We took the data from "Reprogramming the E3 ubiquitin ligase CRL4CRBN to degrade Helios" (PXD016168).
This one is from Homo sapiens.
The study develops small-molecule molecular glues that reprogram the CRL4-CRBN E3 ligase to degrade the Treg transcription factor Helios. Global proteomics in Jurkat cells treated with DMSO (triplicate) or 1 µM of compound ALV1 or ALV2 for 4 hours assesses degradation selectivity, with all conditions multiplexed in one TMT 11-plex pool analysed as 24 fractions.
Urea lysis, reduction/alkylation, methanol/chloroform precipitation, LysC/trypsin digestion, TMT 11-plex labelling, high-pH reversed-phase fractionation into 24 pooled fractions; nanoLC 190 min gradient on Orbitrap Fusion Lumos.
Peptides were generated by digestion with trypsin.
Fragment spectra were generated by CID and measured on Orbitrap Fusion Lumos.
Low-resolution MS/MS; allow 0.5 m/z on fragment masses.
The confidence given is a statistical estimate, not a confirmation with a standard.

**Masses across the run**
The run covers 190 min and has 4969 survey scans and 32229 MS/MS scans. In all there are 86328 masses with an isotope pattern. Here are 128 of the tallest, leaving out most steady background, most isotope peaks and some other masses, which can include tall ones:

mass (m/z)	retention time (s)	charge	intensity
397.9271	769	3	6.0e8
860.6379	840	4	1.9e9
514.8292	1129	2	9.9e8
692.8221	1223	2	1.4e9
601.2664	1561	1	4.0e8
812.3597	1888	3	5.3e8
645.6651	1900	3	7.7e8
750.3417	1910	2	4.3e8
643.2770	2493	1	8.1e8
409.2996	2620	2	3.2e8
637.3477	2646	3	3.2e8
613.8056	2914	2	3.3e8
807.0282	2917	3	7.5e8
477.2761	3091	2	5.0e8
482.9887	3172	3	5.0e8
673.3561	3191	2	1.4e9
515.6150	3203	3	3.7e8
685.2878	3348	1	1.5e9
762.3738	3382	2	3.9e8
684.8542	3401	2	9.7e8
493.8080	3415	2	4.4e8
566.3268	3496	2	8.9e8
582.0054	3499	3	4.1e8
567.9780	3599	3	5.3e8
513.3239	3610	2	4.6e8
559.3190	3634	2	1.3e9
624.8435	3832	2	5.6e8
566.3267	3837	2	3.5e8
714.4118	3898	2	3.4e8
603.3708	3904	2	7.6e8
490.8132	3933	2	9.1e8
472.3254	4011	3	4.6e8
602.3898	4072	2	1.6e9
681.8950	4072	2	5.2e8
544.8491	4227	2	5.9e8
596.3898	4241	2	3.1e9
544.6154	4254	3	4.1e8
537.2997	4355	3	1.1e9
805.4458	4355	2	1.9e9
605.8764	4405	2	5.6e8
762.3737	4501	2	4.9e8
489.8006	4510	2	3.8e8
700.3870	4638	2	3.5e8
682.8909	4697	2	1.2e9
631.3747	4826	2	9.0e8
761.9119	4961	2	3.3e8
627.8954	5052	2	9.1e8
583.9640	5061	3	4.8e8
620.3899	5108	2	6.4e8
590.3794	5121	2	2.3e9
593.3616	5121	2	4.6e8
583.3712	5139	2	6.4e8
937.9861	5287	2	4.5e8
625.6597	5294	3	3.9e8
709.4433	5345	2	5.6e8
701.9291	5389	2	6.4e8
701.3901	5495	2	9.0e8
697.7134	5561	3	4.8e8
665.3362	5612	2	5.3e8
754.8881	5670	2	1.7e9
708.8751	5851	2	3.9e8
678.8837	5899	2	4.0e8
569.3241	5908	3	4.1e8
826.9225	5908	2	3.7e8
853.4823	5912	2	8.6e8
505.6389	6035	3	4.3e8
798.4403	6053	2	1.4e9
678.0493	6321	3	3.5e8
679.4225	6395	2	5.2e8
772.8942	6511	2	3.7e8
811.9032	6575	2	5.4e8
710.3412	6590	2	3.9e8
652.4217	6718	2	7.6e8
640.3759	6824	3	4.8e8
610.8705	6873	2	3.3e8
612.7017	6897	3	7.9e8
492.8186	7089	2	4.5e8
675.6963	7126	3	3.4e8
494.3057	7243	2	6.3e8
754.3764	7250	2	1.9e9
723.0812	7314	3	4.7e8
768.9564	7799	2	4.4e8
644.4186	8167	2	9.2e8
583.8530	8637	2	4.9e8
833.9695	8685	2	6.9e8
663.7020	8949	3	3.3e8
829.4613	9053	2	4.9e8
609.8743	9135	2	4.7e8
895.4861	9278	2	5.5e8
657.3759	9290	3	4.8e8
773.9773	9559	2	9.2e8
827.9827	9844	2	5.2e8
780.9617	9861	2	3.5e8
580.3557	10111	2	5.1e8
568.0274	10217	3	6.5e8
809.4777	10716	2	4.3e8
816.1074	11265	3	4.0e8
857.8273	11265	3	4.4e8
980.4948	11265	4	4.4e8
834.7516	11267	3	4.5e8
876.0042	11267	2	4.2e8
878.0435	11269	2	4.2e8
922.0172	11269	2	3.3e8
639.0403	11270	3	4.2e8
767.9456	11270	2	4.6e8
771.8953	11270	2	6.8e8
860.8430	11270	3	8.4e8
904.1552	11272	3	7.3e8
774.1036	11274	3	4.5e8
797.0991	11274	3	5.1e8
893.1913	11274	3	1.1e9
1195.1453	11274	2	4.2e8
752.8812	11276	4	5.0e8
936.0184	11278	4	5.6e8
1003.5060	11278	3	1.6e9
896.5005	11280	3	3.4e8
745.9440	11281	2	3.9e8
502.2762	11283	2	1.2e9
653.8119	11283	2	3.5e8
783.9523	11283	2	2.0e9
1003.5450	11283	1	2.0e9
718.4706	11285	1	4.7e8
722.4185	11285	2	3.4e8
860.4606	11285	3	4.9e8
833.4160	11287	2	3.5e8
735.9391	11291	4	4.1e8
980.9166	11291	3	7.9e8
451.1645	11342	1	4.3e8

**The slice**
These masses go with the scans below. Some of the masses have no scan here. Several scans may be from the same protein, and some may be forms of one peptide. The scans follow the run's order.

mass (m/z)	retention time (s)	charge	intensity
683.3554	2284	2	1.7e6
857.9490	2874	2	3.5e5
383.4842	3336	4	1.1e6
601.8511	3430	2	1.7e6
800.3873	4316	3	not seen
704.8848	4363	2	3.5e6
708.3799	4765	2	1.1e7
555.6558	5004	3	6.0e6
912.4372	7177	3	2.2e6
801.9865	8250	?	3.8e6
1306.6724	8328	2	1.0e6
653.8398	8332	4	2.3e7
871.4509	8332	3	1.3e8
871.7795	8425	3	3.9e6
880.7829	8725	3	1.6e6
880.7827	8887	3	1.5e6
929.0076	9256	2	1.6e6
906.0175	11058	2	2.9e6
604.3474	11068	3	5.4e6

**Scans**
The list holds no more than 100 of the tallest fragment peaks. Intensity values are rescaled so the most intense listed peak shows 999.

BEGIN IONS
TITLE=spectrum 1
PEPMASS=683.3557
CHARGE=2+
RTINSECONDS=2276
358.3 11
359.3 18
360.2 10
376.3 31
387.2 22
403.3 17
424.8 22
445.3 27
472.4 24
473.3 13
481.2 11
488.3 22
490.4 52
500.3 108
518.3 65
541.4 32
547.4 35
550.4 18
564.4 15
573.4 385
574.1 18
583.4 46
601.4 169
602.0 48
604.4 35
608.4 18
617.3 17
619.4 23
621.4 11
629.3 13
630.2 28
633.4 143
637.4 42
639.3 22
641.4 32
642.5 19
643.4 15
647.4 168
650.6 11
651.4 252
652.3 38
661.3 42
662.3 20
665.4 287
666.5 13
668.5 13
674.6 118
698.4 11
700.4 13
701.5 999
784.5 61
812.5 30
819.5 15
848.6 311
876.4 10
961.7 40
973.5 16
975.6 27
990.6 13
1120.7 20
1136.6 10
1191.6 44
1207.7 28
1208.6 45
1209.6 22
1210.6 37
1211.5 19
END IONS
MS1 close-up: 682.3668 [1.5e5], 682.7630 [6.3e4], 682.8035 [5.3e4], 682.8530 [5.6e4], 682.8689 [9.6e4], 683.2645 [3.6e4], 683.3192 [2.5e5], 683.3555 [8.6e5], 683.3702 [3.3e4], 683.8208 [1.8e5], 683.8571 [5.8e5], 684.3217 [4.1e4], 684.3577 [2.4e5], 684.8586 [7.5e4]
Candidate peptides:
#1 YGPSLM[+15.9949]PGGNK[+229.1629] - 0.99
Assignments: 376.3 = y1 +K[+229.1629] | 490.4 = y2 +N | 547.4 = y3 +G | 604.4 = y4 +G | 701.5 = y5 +P | 848.6 = y6 +M[+15.9949] | 424.8 = y6^2+ | 961.7 = y7 +L | 573.4 = y9^2+ +PS | 602.0 = y10^2+ +G | 518.3 = b5 | 665.4 = b6 +M[+15.9949] | 472.4 = y2-18 | 387.2 = b4-18 | 500.3 = b5-18 | 647.4 = b6-18 | 637.4 = a6 | 674.6 = prec-18^2+ | 666.5 = b6 M+1

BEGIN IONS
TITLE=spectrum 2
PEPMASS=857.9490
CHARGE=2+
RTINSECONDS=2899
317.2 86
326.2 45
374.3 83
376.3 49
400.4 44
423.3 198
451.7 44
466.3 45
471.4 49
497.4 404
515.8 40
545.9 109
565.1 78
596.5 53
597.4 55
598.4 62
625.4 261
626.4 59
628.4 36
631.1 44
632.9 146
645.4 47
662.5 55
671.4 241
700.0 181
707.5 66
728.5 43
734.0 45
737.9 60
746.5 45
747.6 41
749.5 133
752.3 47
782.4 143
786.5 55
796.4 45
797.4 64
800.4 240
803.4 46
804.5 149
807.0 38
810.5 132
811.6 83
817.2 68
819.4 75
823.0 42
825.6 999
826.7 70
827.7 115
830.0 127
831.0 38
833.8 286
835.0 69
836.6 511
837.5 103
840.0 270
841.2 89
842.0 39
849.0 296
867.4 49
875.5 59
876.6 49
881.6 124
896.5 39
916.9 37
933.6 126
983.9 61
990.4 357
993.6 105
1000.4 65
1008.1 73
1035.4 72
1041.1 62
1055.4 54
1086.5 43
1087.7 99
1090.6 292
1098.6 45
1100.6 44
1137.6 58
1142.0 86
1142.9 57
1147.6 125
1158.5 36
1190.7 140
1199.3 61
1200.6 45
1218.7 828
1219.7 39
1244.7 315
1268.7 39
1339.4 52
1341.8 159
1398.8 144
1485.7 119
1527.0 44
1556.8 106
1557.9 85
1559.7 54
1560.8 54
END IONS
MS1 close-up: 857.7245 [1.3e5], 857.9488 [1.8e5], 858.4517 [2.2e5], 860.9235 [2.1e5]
Candidate peptides:
#1 [+229.1629]-SGPPGPPGGPGMPPGGR[+14.0157] - 0.85
Assignments: 400.4 = y4 | 497.4 = y5 +P | 628.4 = y6 +M | 782.4 = y8 +PG | 896.5 = y10 +GG | 993.6 = y11 +P | 1090.6 = y12 +P | 545.9 = y12^2+ | 1147.6 = y13 +G | 1244.7 = y14 +P | 1341.8 = y15 +P | 671.4 = y15^2+ | 1398.8 = y16 +G | 700.0 = y16^2+ | 317.2 = b1 +[+229.1629]-S | 374.3 = b2 +G | 471.4 = b3 +P | 625.4 = b5 +PG | 819.4 = b7 +PP | 933.6 = b9 +GG | 1087.7 = b11 +PG | 1218.7 = b12 +M | 1200.6 = b12-18 | 597.4 = a5 | 1190.7 = a12 | 849.0 = prec-18^2+ | 626.4 = b5 M+1 | 1219.7 = b12 M+1

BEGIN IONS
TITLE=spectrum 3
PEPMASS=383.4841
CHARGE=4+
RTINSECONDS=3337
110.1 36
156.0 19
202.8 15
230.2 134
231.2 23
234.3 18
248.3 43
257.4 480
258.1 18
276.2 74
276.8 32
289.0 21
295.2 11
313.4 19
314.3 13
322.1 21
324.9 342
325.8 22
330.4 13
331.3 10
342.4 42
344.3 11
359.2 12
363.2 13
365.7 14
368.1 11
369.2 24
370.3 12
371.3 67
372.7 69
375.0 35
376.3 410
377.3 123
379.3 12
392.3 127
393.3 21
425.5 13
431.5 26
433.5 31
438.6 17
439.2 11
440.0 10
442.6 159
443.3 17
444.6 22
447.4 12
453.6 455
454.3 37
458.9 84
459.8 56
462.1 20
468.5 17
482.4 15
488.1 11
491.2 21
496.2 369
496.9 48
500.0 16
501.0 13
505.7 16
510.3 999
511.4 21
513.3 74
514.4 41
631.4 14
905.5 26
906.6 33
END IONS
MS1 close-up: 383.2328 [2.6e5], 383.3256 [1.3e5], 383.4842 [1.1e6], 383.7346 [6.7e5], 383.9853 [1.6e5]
Candidate peptides:
#1 [+229.1629]-RFDVTGIHK[+229.1629] - 0.99
Assignments: 376.3 = y1 +K[+229.1629] | 513.3 = y2 +H | 257.4 = y2^2+ | 342.4 = y4^2+ +GI | 392.3 = y5^2+ +T | 442.6 = y6^2+ +V | 324.9 = b3^2+ +[+229.1629]-RFD | 905.5 = b6 +VTG | 453.6 = b6^2+ | 510.3 = b7^2+ +I | 110.1 = immonium H | 377.3 = y1 M+1

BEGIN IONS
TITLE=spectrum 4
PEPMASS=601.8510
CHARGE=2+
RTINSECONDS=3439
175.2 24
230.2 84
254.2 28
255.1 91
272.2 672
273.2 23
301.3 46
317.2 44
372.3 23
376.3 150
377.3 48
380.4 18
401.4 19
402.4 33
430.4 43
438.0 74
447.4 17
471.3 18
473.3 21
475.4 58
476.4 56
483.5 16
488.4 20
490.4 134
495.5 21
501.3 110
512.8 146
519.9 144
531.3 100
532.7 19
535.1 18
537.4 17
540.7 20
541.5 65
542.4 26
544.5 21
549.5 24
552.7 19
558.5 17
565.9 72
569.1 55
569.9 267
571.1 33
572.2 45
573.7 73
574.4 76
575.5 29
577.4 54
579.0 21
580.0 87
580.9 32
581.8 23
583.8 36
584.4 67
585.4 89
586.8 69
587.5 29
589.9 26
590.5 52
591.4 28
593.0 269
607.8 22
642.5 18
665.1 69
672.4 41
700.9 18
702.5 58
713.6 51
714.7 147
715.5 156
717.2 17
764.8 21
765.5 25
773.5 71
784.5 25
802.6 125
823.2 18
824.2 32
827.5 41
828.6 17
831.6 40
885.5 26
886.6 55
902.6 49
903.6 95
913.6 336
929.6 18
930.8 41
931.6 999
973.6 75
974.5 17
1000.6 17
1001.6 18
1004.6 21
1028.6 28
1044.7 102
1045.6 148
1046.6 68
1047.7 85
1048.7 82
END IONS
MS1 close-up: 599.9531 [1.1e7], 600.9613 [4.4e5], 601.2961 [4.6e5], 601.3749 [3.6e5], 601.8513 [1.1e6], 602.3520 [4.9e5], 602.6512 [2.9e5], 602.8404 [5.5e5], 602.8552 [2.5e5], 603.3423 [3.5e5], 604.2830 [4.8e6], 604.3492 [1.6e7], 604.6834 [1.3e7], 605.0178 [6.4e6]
Candidate peptides:
#1 [+229.1629]-SLTALSEPR - 0.99
Assignments: 175.2 = y1 +R | 272.2 = y2 +P | 672.4 = y6 | 773.5 = y7 +T | 886.6 = y8 +L | 317.2 = b1 +[+229.1629]-S | 430.4 = b2 +L | 531.3 = b3 +T | 715.5 = b5 +AL | 802.6 = b6 +S | 931.6 = b7 +E | 1028.6 = b8 +P | 254.2 = y2-18 | 255.1 = y2-17 | 784.5 = b6-18 | 913.6 = b7-18 | 402.4 = a2 | 903.6 = a7 | 593.0 = prec-18^2+

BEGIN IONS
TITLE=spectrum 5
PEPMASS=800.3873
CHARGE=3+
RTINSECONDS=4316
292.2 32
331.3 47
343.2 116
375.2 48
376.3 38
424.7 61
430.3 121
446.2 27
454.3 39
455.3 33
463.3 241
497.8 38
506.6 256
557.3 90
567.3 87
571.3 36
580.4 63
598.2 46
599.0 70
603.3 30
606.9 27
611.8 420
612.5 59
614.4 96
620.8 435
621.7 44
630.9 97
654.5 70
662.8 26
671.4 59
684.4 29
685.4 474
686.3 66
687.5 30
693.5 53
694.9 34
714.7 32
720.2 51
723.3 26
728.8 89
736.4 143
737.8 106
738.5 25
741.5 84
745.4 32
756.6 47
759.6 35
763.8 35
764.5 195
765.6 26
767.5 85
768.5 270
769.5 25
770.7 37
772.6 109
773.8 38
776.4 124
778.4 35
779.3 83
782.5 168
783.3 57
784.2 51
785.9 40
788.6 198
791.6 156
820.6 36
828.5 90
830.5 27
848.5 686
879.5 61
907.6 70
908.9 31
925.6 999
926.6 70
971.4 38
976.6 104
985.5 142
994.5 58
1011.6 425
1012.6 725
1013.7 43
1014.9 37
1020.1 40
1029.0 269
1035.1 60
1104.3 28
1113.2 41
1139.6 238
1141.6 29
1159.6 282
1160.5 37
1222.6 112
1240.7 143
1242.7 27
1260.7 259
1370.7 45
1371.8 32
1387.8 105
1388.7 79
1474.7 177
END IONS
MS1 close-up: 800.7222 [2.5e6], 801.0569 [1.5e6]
Candidate peptides:
#1 [+229.1629]-TPEQYYQTFSPSSSHSPAR - 0.99
Assignments: 343.2 = y3 +PAR | 430.3 = y4 +S | 567.3 = y5 +H | 654.5 = y6 +S | 741.5 = y7 +S | 828.5 = y8 +S | 925.6 = y9 +P | 463.3 = y9^2+ | 1012.6 = y10 +S | 1159.6 = y11 +F | 580.4 = y11^2+ | 1260.7 = y12 +T | 630.9 = y12^2+ | 776.4 = y14^2+ +YQ | 1035.1 = y18^2+ | 331.3 = b1 +[+229.1629]-T | 557.3 = b3 +PE | 685.4 = b4 +Q | 848.5 = b5 +Y | 1011.6 = b6 +Y | 1139.6 = b7 +Q | 1240.7 = b8 +T | 620.8 = b8^2+ | 1387.8 = b9 +F | 1474.7 = b10 +S | 737.8 = b10^2+ | 985.5 = b15^2+ | 1029.0 = b16^2+ +S | 1113.2 = b18^2+ +PA | 1141.6 = y11-18 | 767.5 = y14-18^2+ | 1222.6 = b8-18 | 976.6 = b15-18^2+ | 506.6 = y10^2+ or b6^2+ | 686.3 = b4 M+1 | 926.6 = y9 M+1 | 1013.7 = y10 M+1 | 1160.5 = y11 M+1

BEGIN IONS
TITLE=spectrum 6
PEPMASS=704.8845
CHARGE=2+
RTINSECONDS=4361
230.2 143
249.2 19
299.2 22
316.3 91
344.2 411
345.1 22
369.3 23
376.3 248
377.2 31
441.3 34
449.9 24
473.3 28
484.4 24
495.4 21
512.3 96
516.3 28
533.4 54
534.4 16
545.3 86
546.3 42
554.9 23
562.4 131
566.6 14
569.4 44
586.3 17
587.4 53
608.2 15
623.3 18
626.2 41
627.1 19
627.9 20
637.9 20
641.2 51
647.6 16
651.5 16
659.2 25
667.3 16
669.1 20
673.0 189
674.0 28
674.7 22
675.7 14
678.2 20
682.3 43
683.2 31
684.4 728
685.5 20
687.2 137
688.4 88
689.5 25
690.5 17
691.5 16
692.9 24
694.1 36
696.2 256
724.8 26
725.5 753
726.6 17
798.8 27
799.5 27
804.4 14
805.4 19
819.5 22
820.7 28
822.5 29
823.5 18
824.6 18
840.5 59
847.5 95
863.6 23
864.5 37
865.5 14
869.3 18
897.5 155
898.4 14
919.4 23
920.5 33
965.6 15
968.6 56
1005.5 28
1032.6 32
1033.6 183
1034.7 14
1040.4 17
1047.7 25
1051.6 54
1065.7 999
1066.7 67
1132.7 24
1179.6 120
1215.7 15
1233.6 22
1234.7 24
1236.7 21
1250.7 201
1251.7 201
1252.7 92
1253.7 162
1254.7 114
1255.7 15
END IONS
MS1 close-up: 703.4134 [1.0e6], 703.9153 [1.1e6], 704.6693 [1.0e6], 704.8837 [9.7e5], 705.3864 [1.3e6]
Candidate peptides:
#1 [+229.1629]-NPAGDYWK[+229.1629] - 0.99
Assignments: 376.3 = y1 +K[+229.1629] | 562.4 = y2 +W | 725.5 = y3 +Y | 840.5 = y4 +D | 897.5 = y5 +G | 968.6 = y6 +A | 1065.7 = y7 +P | 533.4 = y7^2+ | 344.2 = b1 +[+229.1629]-N | 441.3 = b2 +P | 512.3 = b3 +A | 569.4 = b4 +G | 684.4 = b5 +D | 847.5 = b6 +Y | 1033.6 = b7 +W | 545.3 = y2-17 | 822.5 = y4-18 | 1047.7 = y7-18 | 495.4 = b3-17 | 316.3 = a1 | 484.4 = a3 | 819.5 = a6 | 1005.5 = a7 | 696.2 = prec-18^2+ | 377.2 = y1 M+1 | 685.5 = b5 M+1 | 726.6 = y3 M+1 | 898.4 = y5 M+1 | 1034.7 = b7 M+1 | 1066.7 = y7 M+1

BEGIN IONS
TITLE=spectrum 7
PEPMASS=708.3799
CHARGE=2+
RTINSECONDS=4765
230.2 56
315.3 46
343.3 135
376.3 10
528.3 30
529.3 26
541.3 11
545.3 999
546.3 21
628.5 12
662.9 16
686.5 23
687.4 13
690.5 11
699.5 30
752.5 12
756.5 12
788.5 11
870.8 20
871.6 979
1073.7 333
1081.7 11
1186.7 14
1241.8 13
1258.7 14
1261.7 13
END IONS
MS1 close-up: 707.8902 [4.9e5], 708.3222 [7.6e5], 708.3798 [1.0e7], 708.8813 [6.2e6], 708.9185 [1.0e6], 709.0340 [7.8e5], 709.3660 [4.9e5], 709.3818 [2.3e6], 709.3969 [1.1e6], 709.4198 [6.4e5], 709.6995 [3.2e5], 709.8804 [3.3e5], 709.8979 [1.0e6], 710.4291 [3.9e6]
Candidate peptides:
#1 [+229.1629]-LPTSGADPLC[+57.0215]R - 0.99
Assignments: 545.3 = y4 | 1073.7 = y10 | 343.3 = b1 +[+229.1629]-L | 756.5 = b6 | 871.6 = b7 +D | 1081.7 = b9 +PL | 1241.8 = b10 +C[+57.0215] | 315.3 = a1 | 699.5 = prec-18^2+ | 546.3 = y4 M+1

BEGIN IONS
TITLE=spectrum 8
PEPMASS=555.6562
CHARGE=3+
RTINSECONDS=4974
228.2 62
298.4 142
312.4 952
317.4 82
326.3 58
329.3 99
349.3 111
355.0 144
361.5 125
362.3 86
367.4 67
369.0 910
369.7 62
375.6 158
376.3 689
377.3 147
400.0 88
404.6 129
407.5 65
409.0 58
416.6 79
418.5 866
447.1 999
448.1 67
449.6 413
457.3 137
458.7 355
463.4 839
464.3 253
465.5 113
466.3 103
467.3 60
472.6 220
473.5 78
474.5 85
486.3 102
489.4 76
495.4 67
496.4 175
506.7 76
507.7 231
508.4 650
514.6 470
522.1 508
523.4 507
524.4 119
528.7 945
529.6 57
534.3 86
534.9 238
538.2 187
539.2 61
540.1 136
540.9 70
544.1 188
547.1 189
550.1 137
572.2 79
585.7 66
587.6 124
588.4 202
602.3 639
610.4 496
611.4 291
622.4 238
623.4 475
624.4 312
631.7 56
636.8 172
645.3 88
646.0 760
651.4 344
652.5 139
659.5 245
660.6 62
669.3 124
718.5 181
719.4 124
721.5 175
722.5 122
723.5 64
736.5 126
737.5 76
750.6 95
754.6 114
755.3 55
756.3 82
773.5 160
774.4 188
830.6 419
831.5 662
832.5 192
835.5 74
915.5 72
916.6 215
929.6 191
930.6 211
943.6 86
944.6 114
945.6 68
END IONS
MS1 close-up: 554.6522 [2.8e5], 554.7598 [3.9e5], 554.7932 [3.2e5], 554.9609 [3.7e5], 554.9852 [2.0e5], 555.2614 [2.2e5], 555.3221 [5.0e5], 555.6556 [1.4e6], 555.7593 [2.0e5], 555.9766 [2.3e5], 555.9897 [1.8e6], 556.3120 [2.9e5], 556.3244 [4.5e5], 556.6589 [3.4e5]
Candidate peptides:
#1 [+229.1629]-QGAHIVGYFSK[+229.1629] - 0.99
Assignments: 376.3 = y1 +K[+229.1629] | 463.4 = y2 +S | 610.4 = y3 +F | 773.5 = y4 +Y | 830.6 = y5 +G | 929.6 = y6 +V | 522.1 = y7^2+ +I | 486.3 = b3 +[+229.1629]-QGA | 623.4 = b4 +H | 312.4 = b4^2+ | 736.5 = b5 +I | 369.0 = b5^2+ | 835.5 = b6 +V | 418.5 = b6^2+ | 447.1 = b7^2+ +G | 528.7 = b8^2+ +Y | 602.3 = b9^2+ +F | 718.5 = b5-18 | 377.3 = y1 M+1 | 464.3 = y2 M+1 | 737.5 = b5 M+1

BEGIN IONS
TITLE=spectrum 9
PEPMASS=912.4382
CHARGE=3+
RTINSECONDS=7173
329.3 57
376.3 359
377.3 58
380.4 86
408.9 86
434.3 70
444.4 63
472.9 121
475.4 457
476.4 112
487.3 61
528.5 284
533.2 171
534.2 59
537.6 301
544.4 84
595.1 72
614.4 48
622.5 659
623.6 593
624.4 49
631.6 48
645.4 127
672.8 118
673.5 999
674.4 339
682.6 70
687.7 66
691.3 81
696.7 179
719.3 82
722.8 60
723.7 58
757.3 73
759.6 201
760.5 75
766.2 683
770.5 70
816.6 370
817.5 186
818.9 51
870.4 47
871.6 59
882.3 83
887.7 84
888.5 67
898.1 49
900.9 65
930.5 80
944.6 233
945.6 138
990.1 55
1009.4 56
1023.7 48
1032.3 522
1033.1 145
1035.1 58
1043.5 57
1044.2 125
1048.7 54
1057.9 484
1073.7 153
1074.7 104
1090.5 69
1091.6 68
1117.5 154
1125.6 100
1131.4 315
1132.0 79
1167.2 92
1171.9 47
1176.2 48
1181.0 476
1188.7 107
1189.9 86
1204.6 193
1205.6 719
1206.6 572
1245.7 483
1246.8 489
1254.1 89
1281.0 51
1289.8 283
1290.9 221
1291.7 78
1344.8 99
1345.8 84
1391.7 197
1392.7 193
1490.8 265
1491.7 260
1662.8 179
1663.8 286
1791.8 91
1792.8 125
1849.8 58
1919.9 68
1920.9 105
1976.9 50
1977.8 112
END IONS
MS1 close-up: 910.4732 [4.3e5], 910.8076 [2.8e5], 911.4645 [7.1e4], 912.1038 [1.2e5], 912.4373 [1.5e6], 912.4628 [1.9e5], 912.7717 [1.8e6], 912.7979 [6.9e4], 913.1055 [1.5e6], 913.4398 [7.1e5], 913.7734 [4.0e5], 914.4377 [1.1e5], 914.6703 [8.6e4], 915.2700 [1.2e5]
Candidate peptides:
#1 [+229.1629]-VGTGEPC[+57.0215]C[+57.0215]DWVGDEGAGHFVK[+229.1629] - 0.99
Assignments: 376.3 = y1 +K[+229.1629] | 475.4 = y2 +V | 622.5 = y3 +F | 759.6 = y4 +H | 380.4 = y4^2+ | 816.6 = y5 +G | 408.9 = y5^2+ | 444.4 = y6^2+ +A | 944.6 = y7 +G | 472.9 = y7^2+ | 1073.7 = y8 +E | 537.6 = y8^2+ | 1188.7 = y9 +D | 595.1 = y9^2+ | 1245.7 = y10 +G | 1344.8 = y11 +V | 672.8 = y11^2+ | 766.2 = y12^2+ +W | 1032.3 = y16^2+ | 329.3 = b1 +[+229.1629]-V | 487.3 = b3 +GT | 544.4 = b4 +G | 673.5 = b5 +E | 770.5 = b6 +P | 930.5 = b7 +C[+57.0215] | 1090.5 = b8 +C[+57.0215] | 1205.6 = b9 +D | 1391.7 = b10 +W | 696.7 = b10^2+ | 1490.8 = b11 +V | 1662.8 = b13 +GD | 1791.8 = b14 +E | 1919.9 = b16 +GA | 1976.9 = b17 +G | 1057.9 = b18^2+ +H | 1131.4 = b19^2+ +F | 1181.0 = b20^2+ +V | 614.4 = y10-18^2+ | 645.4 = a5 | 887.7 = y6 or b14-18^2+ | 377.3 = y1 M+1 | 476.4 = y2 M+1 | 674.4 = b5 M+1 | 760.5 = y4 M+1 | 817.5 = y5 M+1 | 945.6 = y7 M+1 | 1074.7 = y8 M+1 | 1206.6 = b9 M+1 | 1345.8 = y11 M+1 | 1392.7 = b10 M+1 | 1491.7 = b11 M+1 | 1792.8 = b14 M+1

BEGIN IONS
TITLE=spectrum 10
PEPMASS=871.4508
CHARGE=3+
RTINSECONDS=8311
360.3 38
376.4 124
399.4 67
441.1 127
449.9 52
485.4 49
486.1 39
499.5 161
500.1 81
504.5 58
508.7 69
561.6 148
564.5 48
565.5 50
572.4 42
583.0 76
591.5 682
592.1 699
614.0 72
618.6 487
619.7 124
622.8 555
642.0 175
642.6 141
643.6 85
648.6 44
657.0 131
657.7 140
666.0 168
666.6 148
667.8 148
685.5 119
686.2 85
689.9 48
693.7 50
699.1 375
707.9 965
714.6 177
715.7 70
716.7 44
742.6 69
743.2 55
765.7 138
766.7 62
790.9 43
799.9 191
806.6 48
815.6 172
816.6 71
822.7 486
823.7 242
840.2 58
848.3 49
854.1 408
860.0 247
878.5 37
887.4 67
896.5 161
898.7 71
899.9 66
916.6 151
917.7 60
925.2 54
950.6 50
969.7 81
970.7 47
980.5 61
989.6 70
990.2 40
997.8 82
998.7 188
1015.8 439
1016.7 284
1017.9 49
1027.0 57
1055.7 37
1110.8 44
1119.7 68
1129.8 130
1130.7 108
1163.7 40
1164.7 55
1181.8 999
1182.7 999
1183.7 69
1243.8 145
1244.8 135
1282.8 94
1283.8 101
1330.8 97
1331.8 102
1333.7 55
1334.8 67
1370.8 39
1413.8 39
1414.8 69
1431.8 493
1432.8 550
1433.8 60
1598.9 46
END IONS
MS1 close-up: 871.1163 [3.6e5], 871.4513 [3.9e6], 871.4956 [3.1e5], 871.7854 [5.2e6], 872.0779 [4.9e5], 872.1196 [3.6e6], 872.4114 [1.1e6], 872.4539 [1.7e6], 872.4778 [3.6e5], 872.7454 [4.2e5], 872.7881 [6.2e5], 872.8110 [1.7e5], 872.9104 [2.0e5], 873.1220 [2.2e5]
Candidate peptides:
#1 [+229.1629]-IGGDAATTVNNSTPDFGFGGQK[+229.1629] - 0.99
Assignments: 376.4 = y1 +K[+229.1629] | 504.5 = y2 +Q | 561.6 = y3 +G | 618.6 = y4 +G | 765.7 = y5 +F | 822.7 = y6 +G | 969.7 = y7 +F | 485.4 = y7^2+ | 1181.8 = y9 +PD | 591.5 = y9^2+ | 1282.8 = y10 +T | 642.0 = y10^2+ | 685.5 = y11^2+ +S | 742.6 = y12^2+ +N | 572.4 = b4 | 714.6 = b6 +AA | 815.6 = b7 +T | 916.6 = b8 +T | 1015.8 = b9 +V | 1129.8 = b10 +N | 1243.8 = b11 +N | 622.8 = b11^2+ | 1330.8 = b12 +S | 666.0 = b12^2+ | 1431.8 = b13 +T | 1163.7 = y9-18 | 1164.7 = y9-17 | 898.7 = b8-18 | 997.8 = b9-18 | 657.0 = b12-18^2+ | 619.7 = y4 M+1 | 715.7 = b6 M+1 | 766.7 = y5 M+1 | 816.6 = b7 M+1 | 823.7 = y6 M+1 | 917.7 = b8 M+1 | 970.7 = y7 M+1 | 1016.7 = b9 M+1 | 1130.7 = b10 M+1 | 1244.8 = b11 M+1 | 1432.8 = b13 M+1

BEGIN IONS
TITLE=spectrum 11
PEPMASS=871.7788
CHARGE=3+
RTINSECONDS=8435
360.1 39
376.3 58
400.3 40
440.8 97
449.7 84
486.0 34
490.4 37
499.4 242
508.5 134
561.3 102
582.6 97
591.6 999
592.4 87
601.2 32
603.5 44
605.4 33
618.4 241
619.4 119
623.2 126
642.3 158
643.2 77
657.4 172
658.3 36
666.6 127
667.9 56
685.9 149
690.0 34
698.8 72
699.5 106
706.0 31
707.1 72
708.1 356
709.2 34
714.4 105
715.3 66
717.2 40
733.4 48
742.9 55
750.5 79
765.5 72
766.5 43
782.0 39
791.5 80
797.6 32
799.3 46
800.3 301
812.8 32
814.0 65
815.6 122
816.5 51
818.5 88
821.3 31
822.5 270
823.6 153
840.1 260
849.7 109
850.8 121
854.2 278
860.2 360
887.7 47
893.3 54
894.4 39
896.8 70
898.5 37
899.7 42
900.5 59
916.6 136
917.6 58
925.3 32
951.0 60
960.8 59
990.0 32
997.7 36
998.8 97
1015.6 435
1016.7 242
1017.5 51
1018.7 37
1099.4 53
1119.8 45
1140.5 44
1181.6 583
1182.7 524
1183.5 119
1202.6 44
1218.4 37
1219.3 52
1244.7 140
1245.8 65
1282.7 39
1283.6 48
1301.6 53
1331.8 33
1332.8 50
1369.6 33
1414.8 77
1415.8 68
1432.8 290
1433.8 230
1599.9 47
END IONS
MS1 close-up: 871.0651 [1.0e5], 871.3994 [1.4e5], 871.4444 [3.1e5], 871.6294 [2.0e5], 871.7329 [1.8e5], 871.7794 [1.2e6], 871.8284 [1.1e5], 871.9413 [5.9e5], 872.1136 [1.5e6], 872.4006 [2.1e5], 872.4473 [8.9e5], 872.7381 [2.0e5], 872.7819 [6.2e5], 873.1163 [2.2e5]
Against scan 10, this peptide measures about 0.98 Da heavier. Shared peaks include that scan's y3, y4, y5, y6, y9, y9^2+, y10 and y12^2+.
Candidate peptides:
#1 [+229.1629]-IGGDAATTVNN[+0.9840]STPDFGFGGQK[+229.1629] - 0.75
#2 [+229.1629]-IGGDAATTVN[+0.9840]NSTPDFGFGGQK[+229.1629] - 0.20
Localization is not certain.
Assignments, taking the likeliest candidate: 376.3 = y1 +K[+229.1629] | 561.3 = y3 +GQ | 618.4 = y4 +G | 765.5 = y5 +F | 822.5 = y6 +G | 1181.6 = y9 +PDF | 591.6 = y9^2+ | 1282.7 = y10 +T | 742.9 = y12^2+ +N[+0.9840]S | 800.3 = y13^2+ +N | 849.7 = y14^2+ +V | 400.3 = b2 +[+229.1629]-IG | 714.4 = b6 | 815.6 = b7 +T | 916.6 = b8 +T | 1015.6 = b9 +V | 508.5 = b9^2+ | 1244.7 = b11 +NN[+0.9840] | 623.2 = b11^2+ | 1331.8 = b12 +S | 666.6 = b12^2+ | 1432.8 = b13 +T | 998.8 = b18^2+ | 1119.8 = b21^2+ +GGQ | 657.4 = b12-18^2+ | 708.1 = b13-18^2+ | 619.4 = y4 M+1 | 766.5 = y5 M+1 | 816.5 = b7 M+1 | 823.6 = y6 M+1 | 917.6 = b8 M+1 | 1016.7 = b9 M+1 | 1182.7 = y9 M+1 | 1245.8 = b11 M+1 | 1433.8 = b13 M+1

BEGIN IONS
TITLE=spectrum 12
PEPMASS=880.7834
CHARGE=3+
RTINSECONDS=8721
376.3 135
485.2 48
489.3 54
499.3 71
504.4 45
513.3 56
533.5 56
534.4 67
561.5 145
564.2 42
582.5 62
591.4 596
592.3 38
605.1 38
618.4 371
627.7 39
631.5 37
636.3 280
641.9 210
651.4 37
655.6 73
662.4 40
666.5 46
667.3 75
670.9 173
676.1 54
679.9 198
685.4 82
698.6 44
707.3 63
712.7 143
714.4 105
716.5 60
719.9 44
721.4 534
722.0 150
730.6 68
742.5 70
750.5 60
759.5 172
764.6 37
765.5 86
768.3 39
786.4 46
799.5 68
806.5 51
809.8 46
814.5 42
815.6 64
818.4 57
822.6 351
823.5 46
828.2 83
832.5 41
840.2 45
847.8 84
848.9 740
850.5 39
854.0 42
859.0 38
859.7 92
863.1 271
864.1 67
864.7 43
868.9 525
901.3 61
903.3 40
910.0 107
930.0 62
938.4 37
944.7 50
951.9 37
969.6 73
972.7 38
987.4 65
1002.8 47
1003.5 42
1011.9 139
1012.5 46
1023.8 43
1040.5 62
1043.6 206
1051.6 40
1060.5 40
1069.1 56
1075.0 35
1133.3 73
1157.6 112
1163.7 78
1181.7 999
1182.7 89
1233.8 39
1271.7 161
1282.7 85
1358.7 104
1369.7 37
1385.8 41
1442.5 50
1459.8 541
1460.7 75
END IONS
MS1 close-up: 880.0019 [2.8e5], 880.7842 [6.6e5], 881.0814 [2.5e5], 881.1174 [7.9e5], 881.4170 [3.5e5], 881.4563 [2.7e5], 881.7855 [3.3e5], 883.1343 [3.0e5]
Compared with scan 10, this peptide measures about 28.00 Da heavier. Recurring here: that scan's y6, y7, y9, y9^2+, y10, y10^2+, y11^2+ and y12^2+. Moved by the same mass, divided by the ion's charge: scan 10's b8 to 944.7, b9 to 1043.6, b10 to 1157.6, b11 to 1271.7, b11^2+ to 636.3.
Candidate peptides:
#1 [+229.1629]-IGGDAATT[+27.9949]VNNSTPDFGFGGQK[+229.1629] - 0.70
#2 [+229.1629]-IGGDAAT[+27.9949]TVNNSTPDFGFGGQK[+229.1629] - 0.15
Localization is not certain.
Assignments, taking the likeliest candidate: 376.3 = y1 +K[+229.1629] | 504.4 = y2 +Q | 561.5 = y3 +G | 618.4 = y4 +G | 765.5 = y5 +F | 822.6 = y6 +G | 969.6 = y7 +F | 1181.7 = y9 +PD | 591.4 = y9^2+ | 1282.7 = y10 +T | 641.9 = y10^2+ | 1369.7 = y11 +S | 685.4 = y11^2+ | 742.5 = y12^2+ +N | 799.5 = y13^2+ +N | 848.9 = y14^2+ +V | 714.4 = b6 | 815.6 = b7 +T | 944.7 = b8 +T[+27.9949] | 1043.6 = b9 +V | 1157.6 = b10 +N | 1271.7 = b11 +N | 636.3 = b11^2+ | 1358.7 = b12 +S | 679.9 = b12^2+ | 1459.8 = b13 +T | 910.0 = b16^2+ +PDF | 1011.9 = b18^2+ +GF | 1040.5 = b19^2+ +G | 1163.7 = y9-18 | 670.9 = b12-18^2+ | 721.4 = b13-18^2+ | 823.5 = y6 M+1 | 1182.7 = y9 M+1 | 1460.7 = b13 M+1

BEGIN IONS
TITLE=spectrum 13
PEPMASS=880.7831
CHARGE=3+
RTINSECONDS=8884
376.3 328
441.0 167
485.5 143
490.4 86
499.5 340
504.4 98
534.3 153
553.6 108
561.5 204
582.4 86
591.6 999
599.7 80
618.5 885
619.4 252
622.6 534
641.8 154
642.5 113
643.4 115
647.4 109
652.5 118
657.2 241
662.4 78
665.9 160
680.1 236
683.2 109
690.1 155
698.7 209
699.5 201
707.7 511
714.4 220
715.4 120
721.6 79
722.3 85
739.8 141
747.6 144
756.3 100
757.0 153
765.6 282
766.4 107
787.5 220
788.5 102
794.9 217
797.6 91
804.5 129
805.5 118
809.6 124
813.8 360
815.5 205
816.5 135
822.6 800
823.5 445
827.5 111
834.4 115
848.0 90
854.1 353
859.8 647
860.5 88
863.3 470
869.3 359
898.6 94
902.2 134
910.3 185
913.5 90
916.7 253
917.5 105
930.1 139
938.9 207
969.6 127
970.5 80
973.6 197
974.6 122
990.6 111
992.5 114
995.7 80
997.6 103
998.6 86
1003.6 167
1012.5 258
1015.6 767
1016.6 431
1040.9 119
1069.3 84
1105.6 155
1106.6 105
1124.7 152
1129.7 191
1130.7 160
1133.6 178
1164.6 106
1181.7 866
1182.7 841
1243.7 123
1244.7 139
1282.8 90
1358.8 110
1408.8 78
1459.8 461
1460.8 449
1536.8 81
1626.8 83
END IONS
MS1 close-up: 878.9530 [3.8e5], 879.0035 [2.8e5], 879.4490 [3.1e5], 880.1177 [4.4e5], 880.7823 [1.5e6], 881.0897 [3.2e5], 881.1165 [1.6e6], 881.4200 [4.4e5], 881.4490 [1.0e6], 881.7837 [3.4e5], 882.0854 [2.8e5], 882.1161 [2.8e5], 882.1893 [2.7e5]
Relative to scan 10, the neutral mass is about 28.00 Da heavier. Recurring here: scan 10's y4, y5, y6, y7, y7^2+, y9, y9^2+ and y10. Moved by the same mass, divided by the ion's charge: scan 10's b12 to 1358.8, b12^2+ to 680.1, b13 to 1459.8.
Candidate peptides:
#1 [+229.1629]-IGGDAATTVNNS[+27.9949]TPDFGFGGQK[+229.1629] - 0.80
#2 [+229.1629]-IGGDAATTVNNST[+27.9949]PDFGFGGQK[+229.1629] - 0.10
Localization is not certain.
Assignments, taking the likeliest candidate: 376.3 = y1 +K[+229.1629] | 504.4 = y2 +Q | 561.5 = y3 +G | 618.5 = y4 +G | 765.6 = y5 +F | 822.6 = y6 +G | 969.6 = y7 +F | 485.5 = y7^2+ | 1181.7 = y9 +PD | 591.6 = y9^2+ | 1282.8 = y10 +T | 813.8 = y13^2+ +NNS[+27.9949] | 863.3 = y14^2+ +V | 913.5 = y15^2+ +T | 643.4 = b5 | 714.4 = b6 +A | 815.5 = b7 +T | 916.7 = b8 +T | 1015.6 = b9 +V | 1129.7 = b10 +N | 1243.7 = b11 +N | 622.6 = b11^2+ | 1358.8 = b12 +S[+27.9949] | 680.1 = b12^2+ | 1459.8 = b13 +T | 910.3 = b16^2+ +PDF | 1069.3 = b20^2+ | 997.6 = b9-18 | 721.6 = b13-18^2+ | 827.5 = b15-18^2+ | 787.5 = a7 | 804.5 = y6-18 or y13-18^2+ | 619.4 = y4 M+1 | 715.4 = b6 M+1 | 766.4 = y5 M+1 | 816.5 = b7 M+1 | 823.5 = y6 M+1 | 917.5 = b8 M+1 | 970.5 = y7 M+1 | 1016.6 = b9 M+1 | 1130.7 = b10 M+1 | 1460.8 = b13 M+1

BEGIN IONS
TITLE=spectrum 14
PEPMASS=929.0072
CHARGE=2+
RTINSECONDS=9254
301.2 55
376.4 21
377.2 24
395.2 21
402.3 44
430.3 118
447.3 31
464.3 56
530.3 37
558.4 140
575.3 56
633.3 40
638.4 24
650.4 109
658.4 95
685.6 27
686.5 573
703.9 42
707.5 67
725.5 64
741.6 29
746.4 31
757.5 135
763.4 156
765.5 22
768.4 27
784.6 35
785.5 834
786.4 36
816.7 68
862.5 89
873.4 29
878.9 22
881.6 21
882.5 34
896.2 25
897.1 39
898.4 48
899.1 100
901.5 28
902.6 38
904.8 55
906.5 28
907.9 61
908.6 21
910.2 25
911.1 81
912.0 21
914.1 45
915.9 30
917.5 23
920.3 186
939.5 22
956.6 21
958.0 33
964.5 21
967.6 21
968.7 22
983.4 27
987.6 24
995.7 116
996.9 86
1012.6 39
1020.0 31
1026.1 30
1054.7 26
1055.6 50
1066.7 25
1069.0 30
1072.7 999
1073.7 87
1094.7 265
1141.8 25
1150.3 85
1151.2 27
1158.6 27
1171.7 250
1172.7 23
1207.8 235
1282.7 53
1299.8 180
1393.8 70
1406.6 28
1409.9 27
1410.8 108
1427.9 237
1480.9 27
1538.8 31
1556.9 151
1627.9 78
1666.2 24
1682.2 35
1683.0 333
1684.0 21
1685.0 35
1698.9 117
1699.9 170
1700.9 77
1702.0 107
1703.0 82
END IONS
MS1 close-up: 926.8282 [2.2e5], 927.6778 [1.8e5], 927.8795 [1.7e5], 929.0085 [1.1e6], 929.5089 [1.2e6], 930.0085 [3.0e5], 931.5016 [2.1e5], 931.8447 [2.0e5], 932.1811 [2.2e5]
Candidate peptides:
#1 [+229.1629]-AEQQVPLVLWSSDR - 0.99
Assignments: 377.2 = y3 +SDR | 464.3 = y4 +S | 650.4 = y5 +W | 763.4 = y6 +L | 862.5 = y7 +V | 1072.7 = y9 +PL | 1171.7 = y10 +V | 1299.8 = y11 +Q | 1427.9 = y12 +Q | 1556.9 = y13 +E | 301.2 = b1 +[+229.1629]-A | 430.3 = b2 +E | 558.4 = b3 +Q | 686.5 = b4 +Q | 785.5 = b5 +V | 882.5 = b6 +P | 995.7 = b7 +L | 1094.7 = b8 +V | 1207.8 = b9 +L | 1393.8 = b10 +W | 1480.9 = b11 +S | 1683.0 = b13 +SD | 447.3 = y4-17 | 633.3 = y5-17 | 746.4 = y6-17 | 1054.7 = y9-18 | 1055.6 = y9-17 | 1282.7 = y11-17 | 1409.9 = y12-18 | 1410.8 = y12-17 | 1538.8 = y13-18 | 402.3 = a2 | 658.4 = a4 | 757.5 = a5 | 1066.7 = a8 | 920.3 = prec-18^2+ | 786.4 = b5 M+1 | 1073.7 = y9 M+1 | 1172.7 = y10 M+1 | 1684.0 = b13 M+1

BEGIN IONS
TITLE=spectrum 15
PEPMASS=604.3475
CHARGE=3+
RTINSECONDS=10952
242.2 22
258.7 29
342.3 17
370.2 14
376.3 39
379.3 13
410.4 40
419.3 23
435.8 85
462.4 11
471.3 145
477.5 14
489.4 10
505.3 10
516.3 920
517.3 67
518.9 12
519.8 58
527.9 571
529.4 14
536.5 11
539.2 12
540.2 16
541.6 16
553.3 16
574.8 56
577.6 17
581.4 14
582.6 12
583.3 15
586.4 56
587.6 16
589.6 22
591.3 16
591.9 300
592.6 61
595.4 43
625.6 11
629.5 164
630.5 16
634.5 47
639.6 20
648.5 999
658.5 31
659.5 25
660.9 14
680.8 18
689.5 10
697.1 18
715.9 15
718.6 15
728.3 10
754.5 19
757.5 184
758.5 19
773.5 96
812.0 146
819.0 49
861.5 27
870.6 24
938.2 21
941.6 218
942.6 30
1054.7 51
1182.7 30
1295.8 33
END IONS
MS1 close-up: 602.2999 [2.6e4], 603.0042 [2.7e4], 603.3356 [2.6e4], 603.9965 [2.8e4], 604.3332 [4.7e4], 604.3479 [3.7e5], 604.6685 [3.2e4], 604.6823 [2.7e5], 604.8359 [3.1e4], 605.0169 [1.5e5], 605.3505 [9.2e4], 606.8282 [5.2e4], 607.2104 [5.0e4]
Candidate peptides:
#1 [+229.1629]-VTVEDPALQIPPFR - 0.99
Assignments: 419.3 = y3 +PFR | 516.3 = y4 +P | 258.7 = y4^2+ | 629.5 = y5 +I | 757.5 = y6 +Q | 435.8 = y7^2+ +L | 519.8 = y9^2+ +PA | 658.5 = b4 | 773.5 = b5 +D | 1054.7 = b8 +PAL | 527.9 = b8^2+ | 1182.7 = b9 +Q | 591.9 = b9^2+ | 1295.8 = b10 +I | 648.5 = b10^2+ | 819.0 = b13^2+ +PPF | 639.6 = b10-18^2+ | 471.3 = y8^2+ or b7^2+ | 941.6 = y8 or b7 | 517.3 = y4 M+1 | 630.5 = y5 M+1 | 758.5 = y6 M+1

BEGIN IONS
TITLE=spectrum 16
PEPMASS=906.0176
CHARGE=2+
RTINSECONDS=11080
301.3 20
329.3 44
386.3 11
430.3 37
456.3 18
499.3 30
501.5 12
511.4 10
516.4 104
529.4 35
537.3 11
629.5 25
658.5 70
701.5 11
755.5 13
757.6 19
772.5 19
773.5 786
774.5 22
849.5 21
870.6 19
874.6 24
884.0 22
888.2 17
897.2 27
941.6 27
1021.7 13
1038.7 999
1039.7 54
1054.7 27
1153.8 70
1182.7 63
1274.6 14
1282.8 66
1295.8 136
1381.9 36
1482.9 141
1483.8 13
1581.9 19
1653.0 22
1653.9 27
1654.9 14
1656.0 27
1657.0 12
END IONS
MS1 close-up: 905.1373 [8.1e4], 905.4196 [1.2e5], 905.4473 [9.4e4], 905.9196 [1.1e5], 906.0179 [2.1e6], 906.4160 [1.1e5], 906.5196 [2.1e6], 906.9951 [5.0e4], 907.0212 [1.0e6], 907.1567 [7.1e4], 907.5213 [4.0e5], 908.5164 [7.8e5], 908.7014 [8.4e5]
The same neutral mass as scan 15, in a different charge state, but 2 min later. Shared peaks include scan 15's b4, b5, b8, b9, b10, y4, y5 and y6.
Candidate peptides:
#1 [+229.1629]-VTVEDPALQIPPFR - 0.99
Assignments: 516.4 = y4 | 629.5 = y5 +I | 757.6 = y6 +Q | 1038.7 = y9 +PAL | 1153.8 = y10 +D | 1282.8 = y11 +E | 1381.9 = y12 +V | 1482.9 = y13 +T | 329.3 = b1 +[+229.1629]-V | 430.3 = b2 +T | 529.4 = b3 +V | 658.5 = b4 +E | 773.5 = b5 +D | 1054.7 = b8 +PAL | 1182.7 = b9 +Q | 1295.8 = b10 +I | 499.3 = y4-17 | 511.4 = b3-18 | 755.5 = b5-18 | 301.3 = a1 | 897.2 = prec-18^2+ | 774.5 = b5 M+1 | 1039.7 = y9 M+1 | 1483.8 = y13 M+1

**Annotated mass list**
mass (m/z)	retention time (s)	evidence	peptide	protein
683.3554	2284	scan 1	YGPSLM[+15.9949]PGGNK[+229.1629]	PGD
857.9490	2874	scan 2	[+229.1629]-SGPPGPPGGPGMPPGGR[+14.0157]	KHSRP
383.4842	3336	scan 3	[+229.1629]-RFDVTGIHK[+229.1629]	TECPR2
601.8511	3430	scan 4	[+229.1629]-SLTALSEPR	RAI1
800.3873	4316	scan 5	[+229.1629]-TPEQYYQTFSPSSSHSPAR	RAI1
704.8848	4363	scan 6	[+229.1629]-NPAGDYWK[+229.1629]	TECPR2
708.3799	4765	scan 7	[+229.1629]-LPTSGADPLC[+57.0215]R	RAI1
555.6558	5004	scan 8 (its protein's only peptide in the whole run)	[+229.1629]-QGAHIVGYFSK[+229.1629]	KAT8 (rests on one peptide)
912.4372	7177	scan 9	[+229.1629]-VGTGEPC[+57.0215]C[+57.0215]DWVGDEGAGHFVK[+229.1629]	PGD
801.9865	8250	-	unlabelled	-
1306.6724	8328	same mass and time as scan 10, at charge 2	[+229.1629]-IGGDAATTVNNSTPDFGFGGQK[+229.1629]	KHSRP
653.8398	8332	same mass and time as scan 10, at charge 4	[+229.1629]-IGGDAATTVNNSTPDFGFGGQK[+229.1629]	KHSRP
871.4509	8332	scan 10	[+229.1629]-IGGDAATTVNNSTPDFGFGGQK[+229.1629]	KHSRP
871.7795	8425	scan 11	[+229.1629]-IGGDAATTVNN[+0.9840]STPDFGFGGQK[+229.1629] (site uncertain)	KHSRP
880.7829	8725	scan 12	[+229.1629]-IGGDAATT[+27.9949]VNNSTPDFGFGGQK[+229.1629] (site uncertain)	KHSRP
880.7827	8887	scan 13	[+229.1629]-IGGDAATTVNNS[+27.9949]TPDFGFGGQK[+229.1629] (site uncertain)	KHSRP
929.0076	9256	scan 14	[+229.1629]-AEQQVPLVLWSSDR	ATP6AP1
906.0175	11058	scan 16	[+229.1629]-VTVEDPALQIPPFR	AQR
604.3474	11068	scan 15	[+229.1629]-VTVEDPALQIPPFR	AQR

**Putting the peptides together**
- Scans 1 and 9: 2 peptides of 6-phosphogluconate dehydrogenase, decarboxylating (PGD, P52209). These scans cover residues 137-147 and 164-184 of its 483 residues.
- Scans 2, 10, 11, 12 and 13: 2 peptides of Far upstream element-binding protein 2 (KHSRP, Q92945). These scans cover residues 88-109 and 395-411 of its 711 residues.
- Scans 3 and 6: 2 peptides of Tectonin beta-propeller repeat-containing protein 2 (TECPR2, O15040). These scans cover residues 119-127 and 1343-1350 of its 1411 residues.
- Scans 4, 5 and 7: 3 peptides of Retinoic acid-induced protein 1 (RAI1, Q7Z5J4). These scans cover residues 330-348, 1059-1067 and 1391-1401 of its 1906 residues.